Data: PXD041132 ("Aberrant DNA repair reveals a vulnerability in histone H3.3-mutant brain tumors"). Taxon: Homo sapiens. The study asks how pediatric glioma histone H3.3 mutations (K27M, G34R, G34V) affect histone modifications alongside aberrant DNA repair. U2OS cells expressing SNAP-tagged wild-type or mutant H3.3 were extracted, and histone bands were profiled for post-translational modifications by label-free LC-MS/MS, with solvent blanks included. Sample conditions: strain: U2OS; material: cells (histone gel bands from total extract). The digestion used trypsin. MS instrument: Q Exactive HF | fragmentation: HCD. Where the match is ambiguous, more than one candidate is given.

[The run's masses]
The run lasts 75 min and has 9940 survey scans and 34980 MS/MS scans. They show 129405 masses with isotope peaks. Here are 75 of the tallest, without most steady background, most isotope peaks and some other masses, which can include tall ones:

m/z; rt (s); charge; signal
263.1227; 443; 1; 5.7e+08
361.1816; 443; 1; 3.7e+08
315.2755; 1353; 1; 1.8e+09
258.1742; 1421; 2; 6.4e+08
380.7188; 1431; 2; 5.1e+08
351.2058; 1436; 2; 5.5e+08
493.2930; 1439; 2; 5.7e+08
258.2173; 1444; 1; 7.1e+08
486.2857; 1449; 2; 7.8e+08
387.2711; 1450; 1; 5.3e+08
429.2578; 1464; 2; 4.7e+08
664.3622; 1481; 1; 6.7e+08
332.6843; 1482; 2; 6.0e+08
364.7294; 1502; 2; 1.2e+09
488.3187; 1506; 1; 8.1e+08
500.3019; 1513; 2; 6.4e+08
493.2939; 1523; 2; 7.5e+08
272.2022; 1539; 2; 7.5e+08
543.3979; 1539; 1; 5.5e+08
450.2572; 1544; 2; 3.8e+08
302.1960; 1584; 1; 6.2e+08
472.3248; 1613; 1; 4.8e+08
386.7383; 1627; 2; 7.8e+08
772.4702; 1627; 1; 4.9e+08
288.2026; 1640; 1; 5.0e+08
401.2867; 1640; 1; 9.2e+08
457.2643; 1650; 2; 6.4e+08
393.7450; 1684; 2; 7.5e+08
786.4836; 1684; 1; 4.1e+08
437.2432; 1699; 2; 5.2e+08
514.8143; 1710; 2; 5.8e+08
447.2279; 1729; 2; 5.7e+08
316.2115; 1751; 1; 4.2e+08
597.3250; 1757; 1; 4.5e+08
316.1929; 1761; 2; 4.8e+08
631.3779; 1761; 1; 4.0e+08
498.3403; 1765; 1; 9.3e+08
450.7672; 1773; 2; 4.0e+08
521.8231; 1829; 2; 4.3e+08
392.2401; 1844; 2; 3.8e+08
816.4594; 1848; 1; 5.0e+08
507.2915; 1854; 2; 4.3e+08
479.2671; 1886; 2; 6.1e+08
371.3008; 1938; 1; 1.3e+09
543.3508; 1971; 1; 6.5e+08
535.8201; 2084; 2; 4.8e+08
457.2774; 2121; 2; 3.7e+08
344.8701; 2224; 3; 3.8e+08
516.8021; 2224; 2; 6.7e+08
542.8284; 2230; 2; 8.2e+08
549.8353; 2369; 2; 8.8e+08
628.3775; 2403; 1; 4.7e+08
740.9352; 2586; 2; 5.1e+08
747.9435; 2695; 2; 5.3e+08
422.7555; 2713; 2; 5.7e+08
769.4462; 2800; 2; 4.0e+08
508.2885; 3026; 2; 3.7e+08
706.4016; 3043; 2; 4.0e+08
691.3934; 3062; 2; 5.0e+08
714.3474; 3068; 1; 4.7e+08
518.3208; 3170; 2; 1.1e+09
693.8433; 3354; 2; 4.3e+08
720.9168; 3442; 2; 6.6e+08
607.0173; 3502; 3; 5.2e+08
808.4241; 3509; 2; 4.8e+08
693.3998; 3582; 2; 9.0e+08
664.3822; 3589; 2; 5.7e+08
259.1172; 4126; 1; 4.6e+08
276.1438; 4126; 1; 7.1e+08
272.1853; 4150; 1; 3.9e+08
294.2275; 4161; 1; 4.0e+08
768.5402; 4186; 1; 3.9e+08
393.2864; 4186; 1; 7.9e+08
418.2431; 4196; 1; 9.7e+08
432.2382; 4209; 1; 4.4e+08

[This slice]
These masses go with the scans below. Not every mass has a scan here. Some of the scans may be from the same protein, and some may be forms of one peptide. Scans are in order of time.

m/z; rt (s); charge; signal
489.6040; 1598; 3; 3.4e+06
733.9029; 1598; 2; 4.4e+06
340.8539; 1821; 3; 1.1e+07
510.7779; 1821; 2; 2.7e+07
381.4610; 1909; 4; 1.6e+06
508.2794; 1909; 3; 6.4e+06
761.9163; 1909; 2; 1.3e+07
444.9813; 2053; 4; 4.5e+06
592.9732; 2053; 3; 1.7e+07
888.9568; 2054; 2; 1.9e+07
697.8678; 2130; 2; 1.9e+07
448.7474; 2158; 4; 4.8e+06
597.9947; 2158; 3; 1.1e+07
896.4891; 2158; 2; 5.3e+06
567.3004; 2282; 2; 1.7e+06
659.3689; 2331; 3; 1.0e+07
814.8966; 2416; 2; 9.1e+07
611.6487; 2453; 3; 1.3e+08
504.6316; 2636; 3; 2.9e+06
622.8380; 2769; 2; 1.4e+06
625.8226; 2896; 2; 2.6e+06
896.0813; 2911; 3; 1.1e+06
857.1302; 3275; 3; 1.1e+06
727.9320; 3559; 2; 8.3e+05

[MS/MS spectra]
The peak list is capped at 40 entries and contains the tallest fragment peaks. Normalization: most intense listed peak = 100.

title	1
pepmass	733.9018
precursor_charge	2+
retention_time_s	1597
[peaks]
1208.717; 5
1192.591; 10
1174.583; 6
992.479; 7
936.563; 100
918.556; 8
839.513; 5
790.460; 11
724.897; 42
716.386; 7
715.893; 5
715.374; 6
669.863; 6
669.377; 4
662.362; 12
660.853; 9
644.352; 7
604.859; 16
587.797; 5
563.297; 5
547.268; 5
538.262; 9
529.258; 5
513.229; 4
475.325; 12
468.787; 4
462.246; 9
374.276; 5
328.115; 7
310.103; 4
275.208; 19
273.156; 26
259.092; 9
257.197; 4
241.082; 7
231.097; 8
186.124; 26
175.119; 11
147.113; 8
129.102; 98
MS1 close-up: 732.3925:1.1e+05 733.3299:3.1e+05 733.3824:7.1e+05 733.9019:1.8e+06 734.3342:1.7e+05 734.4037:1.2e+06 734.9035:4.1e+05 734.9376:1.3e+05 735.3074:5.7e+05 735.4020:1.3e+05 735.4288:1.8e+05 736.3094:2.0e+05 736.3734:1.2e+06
Annotation: 129.10 y1-H2O, 147.11 y1, 186.12 int GK, 231.10 a2, 241.08 b2-H2O, 257.20 y2-H2O, 259.09 b2, 273.16 int SGK, 275.21 y2, 328.12 b3-H2O, 374.28 y3, 462.25 int PGAHV, 468.79 y9(2+), 475.33 y4, 513.23 b5-H2O, 538.26 b11-H2O(2+), 547.27 b11(2+), 563.30 int PGAHVT, 587.80 b12-H2O(2+), 604.86 y12(2+), 660.85 b13(2+), 669.38 y13(2+), 724.90 prec-H2O(2+), 839.51 y8, 918.56 y9-H2O, 936.56 y9, 992.48 b10, 1174.58 b12-H2O, 1192.59 b12, 1208.72 y12
Putative peptide: EESGKPGAHVTVKK
Confidence: very high, 99%

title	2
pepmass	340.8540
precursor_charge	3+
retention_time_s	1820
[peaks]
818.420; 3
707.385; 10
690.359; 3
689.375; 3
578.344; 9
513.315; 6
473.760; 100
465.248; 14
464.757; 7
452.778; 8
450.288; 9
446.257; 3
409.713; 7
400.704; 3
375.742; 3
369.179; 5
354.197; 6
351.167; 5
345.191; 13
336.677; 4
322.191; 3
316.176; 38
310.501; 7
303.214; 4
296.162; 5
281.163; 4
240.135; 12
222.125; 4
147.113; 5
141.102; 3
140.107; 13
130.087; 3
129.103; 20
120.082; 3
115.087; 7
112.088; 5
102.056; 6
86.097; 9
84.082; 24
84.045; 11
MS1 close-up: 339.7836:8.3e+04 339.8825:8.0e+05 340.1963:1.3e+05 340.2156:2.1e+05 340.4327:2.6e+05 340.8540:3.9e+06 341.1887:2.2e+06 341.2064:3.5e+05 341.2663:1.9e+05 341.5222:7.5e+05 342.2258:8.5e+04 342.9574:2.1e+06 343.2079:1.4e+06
Annotation: 84.05 immonium E-H2O, 84.08 immonium K-NH3, 102.06 a1, 112.09 immonium R-NH3, 120.08 immonium F, 129.10 y1-H2O, 130.09 y1-NH3, 147.11 y1, 281.16 y4-NH3(2+), 296.16 b2-H2O, 303.21 y2, 345.19 y5-H2O(2+), 354.20 y5(2+), 446.26 y6(2+), 450.29 y3, 578.34 y4, 689.38 y5-H2O, 690.36 y5-NH3, 707.39 y5
Putative peptide: EK[Propionyl]EQFRK
Confidence: high, 90%

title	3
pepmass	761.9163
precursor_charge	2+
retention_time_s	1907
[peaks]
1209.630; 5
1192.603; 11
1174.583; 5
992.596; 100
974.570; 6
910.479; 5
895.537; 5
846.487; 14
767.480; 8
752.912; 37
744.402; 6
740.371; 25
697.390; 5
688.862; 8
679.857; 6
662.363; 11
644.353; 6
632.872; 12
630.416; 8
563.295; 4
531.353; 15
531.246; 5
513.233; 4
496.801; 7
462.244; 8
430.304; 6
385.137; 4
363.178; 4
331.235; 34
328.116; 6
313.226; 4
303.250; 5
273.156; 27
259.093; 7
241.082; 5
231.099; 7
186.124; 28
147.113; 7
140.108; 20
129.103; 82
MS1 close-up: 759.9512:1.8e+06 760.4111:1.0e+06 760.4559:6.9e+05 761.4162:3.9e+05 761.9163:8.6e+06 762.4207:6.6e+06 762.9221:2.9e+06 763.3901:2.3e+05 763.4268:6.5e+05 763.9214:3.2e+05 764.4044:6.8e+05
Against scan 1, the neutral mass is about 56.03 Da heavier. Recurring here: that scan's b2, b12 and y1. Moved by the same mass, divided by the ion's charge: that scan's b13(2+) to 688.86, y2 to 331.24, y3 to 430.30, y4 to 531.35, y8 to 895.54.
Annotation: 129.10 y1-H2O, 147.11 y1, 186.12 int GK, 231.10 a2, 241.08 b2-H2O, 259.09 b2, 273.16 int SGK, 313.23 y2-H2O, 328.12 b3-H2O, 331.24 y2, 363.18 int PGAH, 385.14 b4-H2O, 430.30 y3, 462.24 int PGAHV, 496.80 y9(2+), 513.23 b5-H2O, 531.25 b5, 531.35 y4, 563.30 int PGAHVT, 630.42 y5, 632.87 y12(2+), 679.86 b13-H2O(2+), 688.86 b13(2+), 697.39 y13(2+), 752.91 prec-H2O(2+), 767.48 y6, 895.54 y8, 974.57 y9-H2O, 992.60 y9, 1174.58 b12-H2O, 1192.60 b12
Putative peptide: EESGKPGAHVTVK[Propionyl]K
Confidence: high, 90%

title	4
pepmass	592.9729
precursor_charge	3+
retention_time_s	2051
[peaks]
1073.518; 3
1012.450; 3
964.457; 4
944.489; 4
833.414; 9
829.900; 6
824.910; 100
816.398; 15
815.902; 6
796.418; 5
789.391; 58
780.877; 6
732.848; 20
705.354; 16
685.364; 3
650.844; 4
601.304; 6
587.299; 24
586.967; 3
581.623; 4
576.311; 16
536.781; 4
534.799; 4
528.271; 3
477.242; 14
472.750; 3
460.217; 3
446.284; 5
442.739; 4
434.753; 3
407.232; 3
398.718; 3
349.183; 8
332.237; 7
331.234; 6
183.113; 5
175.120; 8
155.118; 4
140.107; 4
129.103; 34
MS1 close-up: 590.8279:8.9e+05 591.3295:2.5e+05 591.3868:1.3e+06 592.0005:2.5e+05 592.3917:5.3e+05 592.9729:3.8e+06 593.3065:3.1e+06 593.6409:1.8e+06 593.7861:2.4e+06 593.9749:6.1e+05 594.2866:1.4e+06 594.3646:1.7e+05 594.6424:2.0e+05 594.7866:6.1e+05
Annotation: 175.12 y1, 183.11 b2-NH3, 349.18 y3, 398.72 b7-NH3(2+), 407.23 b7(2+), 460.22 y4-NH3, 472.75 b8(2+), 477.24 y4, 528.27 b9-NH3(2+), 536.78 b9(2+), 576.31 y5, 586.97 prec-H2O(3+), 587.30 prec-NH3(3+), 601.30 b10(2+), 650.84 b11(2+), 705.35 y6, 732.85 y12(2+), 780.88 y13-NH3(2+), 789.39 y13(2+), 815.90 y14-H2O(2+), 824.91 y14(2+), 833.41 y7, 944.49 b8, 964.46 y8
Putative peptide: KALSRQEMQEVQSSR
Confidence: very high, 99%

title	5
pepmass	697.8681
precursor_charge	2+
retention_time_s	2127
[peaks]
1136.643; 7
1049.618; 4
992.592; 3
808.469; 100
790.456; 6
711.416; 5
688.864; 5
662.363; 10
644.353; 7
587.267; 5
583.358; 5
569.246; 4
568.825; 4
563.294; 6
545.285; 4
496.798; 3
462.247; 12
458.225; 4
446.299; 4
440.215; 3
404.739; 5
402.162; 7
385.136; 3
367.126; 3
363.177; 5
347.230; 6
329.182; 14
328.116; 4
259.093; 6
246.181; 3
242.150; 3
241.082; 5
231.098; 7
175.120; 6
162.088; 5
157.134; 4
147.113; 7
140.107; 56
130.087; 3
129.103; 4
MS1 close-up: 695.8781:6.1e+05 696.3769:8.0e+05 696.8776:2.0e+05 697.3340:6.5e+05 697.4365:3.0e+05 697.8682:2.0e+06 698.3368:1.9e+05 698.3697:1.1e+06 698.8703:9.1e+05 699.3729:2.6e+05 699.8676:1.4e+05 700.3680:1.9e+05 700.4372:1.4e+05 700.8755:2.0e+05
Relative to scan 3, the neutral mass is about 128.10 Da lighter. Recurring here: that scan's b2 and y1. Moved by the same mass, divided by the ion's charge: that scan's y12(2+) to 568.83 (y11(2+) here).
Annotation: 129.10 y1-H2O, 130.09 y1-NH3, 147.11 y1, 231.10 a2, 241.08 b2-H2O, 242.15 int GK[Propionyl], 246.18 y2, 259.09 b2, 328.12 b3-H2O, 329.18 int SGK[Propionyl], 347.23 y3, 363.18 int PGAH, 385.14 b4-H2O, 404.74 y8(2+), 446.30 y4, 458.23 int ESGK[Propionyl], 462.25 int PGAHV, 496.80 y9(2+), 563.29 int PGAHVT, 568.83 y11(2+), 583.36 y5, 587.27 b5, 688.86 prec-H2O(2+), 711.42 y7, 790.46 y8-H2O, 808.47 y8, 992.59 y9, 1049.62 y10, 1136.64 y11
Putative peptide: EESGK[Propionyl]PGAHVTVK
Confidence: high, 90%

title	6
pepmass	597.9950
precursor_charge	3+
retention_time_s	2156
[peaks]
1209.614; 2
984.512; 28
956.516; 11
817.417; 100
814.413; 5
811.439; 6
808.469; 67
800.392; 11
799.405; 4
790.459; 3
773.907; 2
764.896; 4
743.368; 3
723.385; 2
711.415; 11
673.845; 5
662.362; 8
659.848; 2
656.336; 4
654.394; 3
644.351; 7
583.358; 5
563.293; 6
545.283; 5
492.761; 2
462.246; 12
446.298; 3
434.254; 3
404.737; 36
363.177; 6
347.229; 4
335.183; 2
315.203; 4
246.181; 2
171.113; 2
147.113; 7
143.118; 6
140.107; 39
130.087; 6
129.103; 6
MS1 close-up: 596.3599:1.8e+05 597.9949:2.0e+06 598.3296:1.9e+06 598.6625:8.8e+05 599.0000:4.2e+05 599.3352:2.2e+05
Relative to scan 5, the neutral mass is about 397.24 Da heavier. Shared peaks include scan 5's y1, y2, y3, y4, y5, y7, y8 and y8(2+). Shifted by that mass: that scan's b2 to 656.34 (b6 here), b5 to 984.51 (b9 here).
Annotation: 129.10 y1-H2O, 130.09 y1-NH3, 143.12 a2, 147.11 y1, 171.11 b2, 246.18 y2, 347.23 y3, 363.18 int PGAH, 404.74 y8(2+), 446.30 y4, 462.25 int PGAHV, 492.76 b9(2+), 563.29 int PGAHVT, 583.36 y5, 654.39 y6, 656.34 b6, 673.85 b13(2+), 711.42 y7, 723.39 b14(2+), 743.37 b7, 764.90 b15-H2O(2+), 773.91 b15(2+), 790.46 y8-H2O, 800.39 b8, 808.47 y8, 811.44 y15(2+), 956.52 a9, 984.51 b9, 1209.61 b12
Putative peptide: AVAREESGK[Propionyl]PGAHVTVK
Confidence: high, 90%

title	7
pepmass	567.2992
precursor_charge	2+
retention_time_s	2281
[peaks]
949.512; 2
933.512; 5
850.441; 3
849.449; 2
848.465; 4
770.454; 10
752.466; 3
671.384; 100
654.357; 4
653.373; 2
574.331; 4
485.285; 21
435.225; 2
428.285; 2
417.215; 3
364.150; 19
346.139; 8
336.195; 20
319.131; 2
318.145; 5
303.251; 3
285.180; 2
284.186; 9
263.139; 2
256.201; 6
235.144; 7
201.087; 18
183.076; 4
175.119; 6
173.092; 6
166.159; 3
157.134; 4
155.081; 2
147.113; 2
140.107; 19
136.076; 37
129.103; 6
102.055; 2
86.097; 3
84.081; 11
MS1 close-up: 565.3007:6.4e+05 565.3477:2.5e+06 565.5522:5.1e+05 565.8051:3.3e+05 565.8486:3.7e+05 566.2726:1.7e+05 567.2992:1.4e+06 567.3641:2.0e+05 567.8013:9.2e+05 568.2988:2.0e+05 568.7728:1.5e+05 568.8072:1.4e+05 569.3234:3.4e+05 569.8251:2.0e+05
Annotation: 102.06 a1, 136.08 immonium Y, 173.09 a2, 175.12 y1, 183.08 b2-H2O, 201.09 b2, 235.14 int YV-CO, 263.14 int YV, 336.20 y5(2+), 346.14 b3-H2O, 364.15 b3, 574.33 y4, 653.37 y5-H2O, 654.36 y5-NH3, 671.38 y5, 770.45 y6, 933.51 y7
Putative peptide: EAYVPSK[Propionyl]QR
Confidence: high, 90%

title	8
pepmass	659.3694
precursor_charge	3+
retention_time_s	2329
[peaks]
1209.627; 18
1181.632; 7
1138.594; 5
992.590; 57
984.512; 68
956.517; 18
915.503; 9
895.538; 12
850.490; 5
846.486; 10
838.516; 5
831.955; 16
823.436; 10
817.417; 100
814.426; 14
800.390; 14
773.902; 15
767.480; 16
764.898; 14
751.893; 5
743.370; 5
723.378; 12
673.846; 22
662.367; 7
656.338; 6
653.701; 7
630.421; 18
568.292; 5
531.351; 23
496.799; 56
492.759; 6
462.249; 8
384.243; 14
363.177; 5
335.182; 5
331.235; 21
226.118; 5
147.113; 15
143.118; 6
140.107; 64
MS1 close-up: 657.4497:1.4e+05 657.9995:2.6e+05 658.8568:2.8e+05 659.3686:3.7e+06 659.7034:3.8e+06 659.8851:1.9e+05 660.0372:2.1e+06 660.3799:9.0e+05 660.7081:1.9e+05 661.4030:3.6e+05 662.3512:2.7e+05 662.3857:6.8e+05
Against scan 6, this peptide measures about 184.12 Da heavier. Shared peaks include that scan's b8, b9, b9(2+), b12, b13(2+), b14(2+), b15(2+) and y1. Moved by the same mass: scan 6's y3 to 531.35 (y4 here), y4 to 630.42 (y5 here), y5 to 767.48 (y6 here), y6 to 838.52 (y7 here), y7 to 895.54 (y8 here).
Annotation: 143.12 a2, 147.11 y1, 226.12 int PGA, 331.24 y2, 363.18 int PGAH, 384.24 y6(2+), 462.25 int PGAHV, 492.76 b9(2+), 496.80 y9(2+), 531.35 y4, 630.42 y5, 653.70 prec-NH3(3+), 656.34 b6, 673.85 b13(2+), 723.38 b14(2+), 743.37 b7, 764.90 b15-H2O(2+), 767.48 y6, 773.90 b15(2+), 800.39 b8, 814.43 b16-H2O(2+), 823.44 b16(2+), 838.52 y7, 895.54 y8, 915.50 b17(2+), 956.52 a9, 984.51 b9, 992.59 y9, 1138.59 b11, 1181.63 a12, 1209.63 b12
Putative peptide: AVAREESGK[Propionyl]PGAHVTVK[Propionyl]K
Confidence: high, 90%

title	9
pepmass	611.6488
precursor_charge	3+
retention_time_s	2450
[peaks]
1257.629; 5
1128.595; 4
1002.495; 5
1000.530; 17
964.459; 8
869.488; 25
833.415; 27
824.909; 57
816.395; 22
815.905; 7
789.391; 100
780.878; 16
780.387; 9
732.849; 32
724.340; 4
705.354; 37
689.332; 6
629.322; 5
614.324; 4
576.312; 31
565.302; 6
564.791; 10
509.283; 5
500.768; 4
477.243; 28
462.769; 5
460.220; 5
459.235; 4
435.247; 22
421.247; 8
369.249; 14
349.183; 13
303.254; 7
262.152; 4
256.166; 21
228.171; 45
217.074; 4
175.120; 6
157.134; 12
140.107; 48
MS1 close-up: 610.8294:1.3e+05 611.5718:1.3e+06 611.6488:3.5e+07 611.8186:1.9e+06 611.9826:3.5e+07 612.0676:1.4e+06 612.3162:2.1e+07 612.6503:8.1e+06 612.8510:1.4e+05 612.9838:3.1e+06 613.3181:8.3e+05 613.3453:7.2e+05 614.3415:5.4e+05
Against scan 4, the neutral mass is about 56.03 Da heavier. Recurring here: that scan's y4, y5, y6, y7, y8, y12(2+), y13(2+) and y14(2+). Shifted by that mass, divided by the ion's charge: that scan's b7(2+) to 435.25, b8 to 1000.53, b8(2+) to 500.77, b9(2+) to 564.79, b10(2+) to 629.32.
Annotation: 157.13 a1, 175.12 y1, 228.17 a2, 256.17 b2, 262.15 y2, 349.18 y3, 369.25 b3, 435.25 b7(2+), 459.24 y4-H2O, 460.22 y4-NH3, 477.24 y4, 500.77 b8(2+), 564.79 b9(2+), 576.31 y5, 629.32 b10(2+), 689.33 y11(2+), 705.35 y6, 724.34 y12-NH3(2+), 732.85 y12(2+), 780.39 y13-H2O(2+), 780.88 y13-NH3(2+), 789.39 y13(2+), 815.91 y14-H2O(2+), 816.40 y7-NH3, 824.91 y14(2+), 833.42 y7, 869.49 b7, 964.46 y8, 1000.53 b8, 1128.60 b9, 1257.63 b10
Putative peptide: K[Propionyl]ALSRQEMQEVQSSR
Confidence: high, 85%
Next best: [Propionyl]-KALSRQEMQEVQSSR (very low, 5%)

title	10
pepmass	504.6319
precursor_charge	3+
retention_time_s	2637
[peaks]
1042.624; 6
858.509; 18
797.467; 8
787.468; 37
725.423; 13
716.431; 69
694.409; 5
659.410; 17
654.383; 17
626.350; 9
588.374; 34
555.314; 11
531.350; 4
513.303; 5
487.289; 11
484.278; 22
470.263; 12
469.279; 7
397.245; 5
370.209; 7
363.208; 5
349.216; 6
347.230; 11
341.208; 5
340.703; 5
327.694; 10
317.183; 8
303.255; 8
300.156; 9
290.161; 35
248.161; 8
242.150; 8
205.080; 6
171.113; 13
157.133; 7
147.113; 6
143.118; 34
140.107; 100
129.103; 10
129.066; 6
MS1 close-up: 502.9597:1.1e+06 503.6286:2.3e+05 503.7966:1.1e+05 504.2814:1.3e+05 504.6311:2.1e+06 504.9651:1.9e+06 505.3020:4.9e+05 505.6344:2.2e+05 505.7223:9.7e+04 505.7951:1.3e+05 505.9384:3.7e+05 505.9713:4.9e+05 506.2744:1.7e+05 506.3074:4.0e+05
Annotation: 129.10 y1-H2O, 147.11 y1, 157.13 a2, 470.26 b5, 513.30 y10-NH3(2+), 654.38 b7, 725.42 b8, 787.47 y7, 858.51 y8, 1042.62 y10
Putative peptide: AITSPLAAGSK[Propionyl]PSKK
Confidence: very low, 20%
Next best: AITSPLAAGSKPSK[Propionyl]K (very low, 15%); other (moderate, 65%)

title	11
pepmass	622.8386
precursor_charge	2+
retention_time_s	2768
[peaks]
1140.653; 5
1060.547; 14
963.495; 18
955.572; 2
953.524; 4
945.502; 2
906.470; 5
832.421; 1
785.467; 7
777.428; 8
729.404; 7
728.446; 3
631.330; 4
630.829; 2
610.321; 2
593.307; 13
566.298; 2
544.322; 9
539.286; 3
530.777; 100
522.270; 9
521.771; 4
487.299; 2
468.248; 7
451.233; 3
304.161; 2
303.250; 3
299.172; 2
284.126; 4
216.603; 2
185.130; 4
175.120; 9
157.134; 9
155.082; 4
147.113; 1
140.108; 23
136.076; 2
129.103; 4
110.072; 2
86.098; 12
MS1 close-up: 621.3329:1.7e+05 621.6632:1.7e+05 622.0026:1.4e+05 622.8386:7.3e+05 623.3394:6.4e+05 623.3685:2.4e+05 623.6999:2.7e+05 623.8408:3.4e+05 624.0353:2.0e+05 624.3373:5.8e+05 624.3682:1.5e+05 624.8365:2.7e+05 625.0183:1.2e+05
Annotation: 86.10 immonium L/I, 155.08 int PG, 157.13 a2, 175.12 y1, 185.13 b2, 284.13 int PGE, 304.16 y2, 451.23 y3, 468.25 b5, 521.77 y9-H2O(2+), 522.27 y4, 530.78 y9(2+), 539.29 int PGEK[Propionyl]A, 566.30 y10(2+), 593.31 y5, 610.32 int PGEK[Propionyl]AA, 777.43 y6, 906.47 y7, 963.50 y8, 1060.55 y9
Putative peptide: LAPGEK[Propionyl]AAFER
Confidence: high, 90%

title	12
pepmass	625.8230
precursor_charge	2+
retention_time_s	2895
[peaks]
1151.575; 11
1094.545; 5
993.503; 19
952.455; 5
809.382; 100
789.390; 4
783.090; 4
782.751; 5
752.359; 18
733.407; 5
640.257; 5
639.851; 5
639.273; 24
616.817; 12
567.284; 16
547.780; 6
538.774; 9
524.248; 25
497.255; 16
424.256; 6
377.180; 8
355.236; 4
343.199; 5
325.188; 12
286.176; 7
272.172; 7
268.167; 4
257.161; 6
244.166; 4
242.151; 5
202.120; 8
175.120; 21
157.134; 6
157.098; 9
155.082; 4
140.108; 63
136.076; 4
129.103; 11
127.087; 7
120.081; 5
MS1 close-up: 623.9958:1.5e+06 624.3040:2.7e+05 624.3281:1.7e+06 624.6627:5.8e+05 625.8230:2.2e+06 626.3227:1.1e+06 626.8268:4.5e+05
Annotation: 120.08 immonium F, 129.10 a2, 157.10 b2, 175.12 y1, 242.15 int K[Propionyl]G, 268.17 int TK[Propionyl]-H2O, 286.18 int TK[Propionyl], 325.19 int GTK[Propionyl]-H2O, 343.20 int GTK[Propionyl], 355.24 int K[Propionyl]GL, 377.18 y3, 424.26 b4-H2O, 497.26 y8(2+), 524.25 y4, 538.77 b10(2+), 547.78 y9(2+), 567.28 y10-H2O(2+), 616.82 prec-H2O(2+), 639.27 y5, 752.36 y6, 809.38 y7, 993.50 y8, 1094.55 y9, 1151.58 y10
Putative peptide: VGTK[Propionyl]GLDFSDR
Confidence: high, 90%

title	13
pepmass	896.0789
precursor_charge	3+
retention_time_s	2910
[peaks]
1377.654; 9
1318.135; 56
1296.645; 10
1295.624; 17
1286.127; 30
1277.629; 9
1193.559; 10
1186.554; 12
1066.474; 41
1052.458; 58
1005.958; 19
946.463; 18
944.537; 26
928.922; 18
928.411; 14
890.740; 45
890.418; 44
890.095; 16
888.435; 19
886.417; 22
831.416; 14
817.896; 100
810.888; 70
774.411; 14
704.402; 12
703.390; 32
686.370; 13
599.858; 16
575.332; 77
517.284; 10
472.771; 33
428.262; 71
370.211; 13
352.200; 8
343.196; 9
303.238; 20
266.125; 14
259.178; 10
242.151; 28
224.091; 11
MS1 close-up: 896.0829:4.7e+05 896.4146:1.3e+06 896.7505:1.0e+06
Annotation: 817.90 y17(2+), 831.42 y8, 888.44 y9, 890.42 prec-NH3(3+), 928.41 b20(2+), 1005.96 y21(2+), 1052.46 b11, 1193.56 y25(2+), 1377.65 y15
Putative peptide: SGRGGNFGFGDSR[Methyl]GGGGNFGPGPGSNFR
Confidence: very low, 25%
Next best: other (moderate, 75%)

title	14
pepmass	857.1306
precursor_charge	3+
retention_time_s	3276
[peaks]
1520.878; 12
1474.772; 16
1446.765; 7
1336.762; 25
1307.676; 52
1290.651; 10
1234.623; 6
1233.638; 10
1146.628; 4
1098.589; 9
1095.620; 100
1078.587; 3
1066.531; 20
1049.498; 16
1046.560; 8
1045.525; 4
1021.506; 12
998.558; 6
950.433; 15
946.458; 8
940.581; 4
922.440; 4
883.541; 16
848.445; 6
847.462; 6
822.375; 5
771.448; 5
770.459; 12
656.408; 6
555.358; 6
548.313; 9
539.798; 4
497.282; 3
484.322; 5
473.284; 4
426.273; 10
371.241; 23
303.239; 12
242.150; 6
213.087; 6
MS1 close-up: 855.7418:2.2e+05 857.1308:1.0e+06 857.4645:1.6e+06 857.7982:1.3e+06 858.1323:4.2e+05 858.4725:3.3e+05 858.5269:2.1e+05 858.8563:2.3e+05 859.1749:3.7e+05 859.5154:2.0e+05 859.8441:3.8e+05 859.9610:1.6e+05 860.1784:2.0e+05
Annotation: 213.09 int PD, 242.15 int K[Propionyl]G, 371.24 y3, 426.27 int K[Propionyl]GK[Propionyl], 484.32 y4, 539.80 y10-NH3(2+), 548.31 y10(2+), 555.36 y5, 656.41 y6, 770.46 y7, 822.38 b7, 883.54 y8, 922.44 a8, 950.43 b8, 998.56 y9, 1021.51 a9, 1049.50 b9, 1078.59 y10-NH3, 1095.62 y10, 1233.64 b10, 1290.65 b11, 1336.76 y12, 1446.77 a12, 1474.77 b12, 1520.88 y13
Putative peptide: VRYDSSNQVK[Propionyl]GK[Propionyl]PDLNTALPVR
Confidence: high, 90%

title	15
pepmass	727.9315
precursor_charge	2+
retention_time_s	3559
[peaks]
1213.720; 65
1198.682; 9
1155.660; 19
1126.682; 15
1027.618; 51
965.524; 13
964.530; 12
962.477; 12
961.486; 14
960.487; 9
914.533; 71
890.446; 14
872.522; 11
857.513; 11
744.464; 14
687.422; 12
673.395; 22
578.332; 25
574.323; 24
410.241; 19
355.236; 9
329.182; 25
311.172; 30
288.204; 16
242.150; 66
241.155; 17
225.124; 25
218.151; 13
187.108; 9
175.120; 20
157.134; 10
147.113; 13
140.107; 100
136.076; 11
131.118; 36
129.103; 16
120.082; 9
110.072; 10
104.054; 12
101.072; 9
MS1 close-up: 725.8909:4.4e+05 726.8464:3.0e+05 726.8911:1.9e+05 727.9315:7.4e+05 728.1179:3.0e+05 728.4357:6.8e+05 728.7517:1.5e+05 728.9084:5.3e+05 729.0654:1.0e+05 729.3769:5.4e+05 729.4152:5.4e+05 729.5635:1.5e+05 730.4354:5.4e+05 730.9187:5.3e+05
Annotation: 101.07 immonium Q, 129.10 y1-H2O, 147.11 y1, 187.11 int SV, 218.15 y2, 225.12 b2-NH3, 242.15 b2, 311.17 b3-H2O, 329.18 b3, 355.24 int LGK[Propionyl], 410.24 b4-H2O, 574.32 y5, 673.40 y6, 857.51 y7, 914.53 y8, 1027.62 y9, 1126.68 y10, 1213.72 y11
Putative peptide: LQSVLGK[Propionyl]VNEIAK
Confidence: high, 90%

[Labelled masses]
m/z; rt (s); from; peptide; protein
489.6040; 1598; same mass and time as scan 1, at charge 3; EESGKPGAHVTVKK; HNRNPA2B1
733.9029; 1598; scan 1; EESGKPGAHVTVKK; HNRNPA2B1
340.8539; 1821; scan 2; EK[Propionyl]EQFRK; HNRNPA2B1
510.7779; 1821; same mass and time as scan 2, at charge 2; EK[Propionyl]EQFRK; HNRNPA2B1
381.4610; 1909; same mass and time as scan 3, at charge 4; EESGKPGAHVTVK[Propionyl]K; HNRNPA2B1
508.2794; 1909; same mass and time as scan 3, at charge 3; EESGKPGAHVTVK[Propionyl]K; HNRNPA2B1
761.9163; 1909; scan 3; EESGKPGAHVTVK[Propionyl]K; HNRNPA2B1
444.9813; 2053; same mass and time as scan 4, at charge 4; KALSRQEMQEVQSSR; HNRNPA2B1
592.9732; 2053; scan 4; KALSRQEMQEVQSSR; HNRNPA2B1
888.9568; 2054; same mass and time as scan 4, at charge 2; KALSRQEMQEVQSSR; HNRNPA2B1
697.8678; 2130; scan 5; EESGK[Propionyl]PGAHVTVK; HNRNPA2B1
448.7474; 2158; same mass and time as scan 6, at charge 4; AVAREESGK[Propionyl]PGAHVTVK; HNRNPA2B1
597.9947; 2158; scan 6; AVAREESGK[Propionyl]PGAHVTVK; HNRNPA2B1
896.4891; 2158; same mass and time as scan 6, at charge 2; AVAREESGK[Propionyl]PGAHVTVK; HNRNPA2B1
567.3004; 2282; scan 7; EAYVPSK[Propionyl]QR; CORO1B
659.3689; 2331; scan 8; AVAREESGK[Propionyl]PGAHVTVK[Propionyl]K; HNRNPA2B1
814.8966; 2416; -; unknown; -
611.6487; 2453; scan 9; K[Propionyl]ALSRQEMQEVQSSR (site uncertain); HNRNPA2B1
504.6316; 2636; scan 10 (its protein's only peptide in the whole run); AITSPLAAGSK[Propionyl]PSKK (only a guess); HMGXB4, if the peptide is right (rests on one peptide)
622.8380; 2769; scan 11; LAPGEK[Propionyl]AAFER; ZNHIT2
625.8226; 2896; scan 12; VGTK[Propionyl]GLDFSDR; DCTN2
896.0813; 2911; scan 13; SGRGGNFGFGDSR[Methyl]GGGGNFGPGPGSNFR (only a guess); HNRNPA2B1, if the peptide is right
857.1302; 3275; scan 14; VRYDSSNQVK[Propionyl]GK[Propionyl]PDLNTALPVR; MBD3
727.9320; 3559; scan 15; LQSVLGK[Propionyl]VNEIAK; DCTN2

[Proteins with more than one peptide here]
- Scans 1, 2, 3, 4, 5, 6, 8 and 9: 6 peptides of Heterogeneous nuclear ribonucleoproteins A2/B1 (HNRNPA2B1, P22626). These scans cover residues 16-22, 96-113 and 186-200 of its 353 residues. Scan 13 may belong here too.
- Scans 12 and 15: 2 peptides of Dynactin subunit 2 (DCTN2, Q13561). These scans cover residues 62-72 and 283-295 of its 401 residues.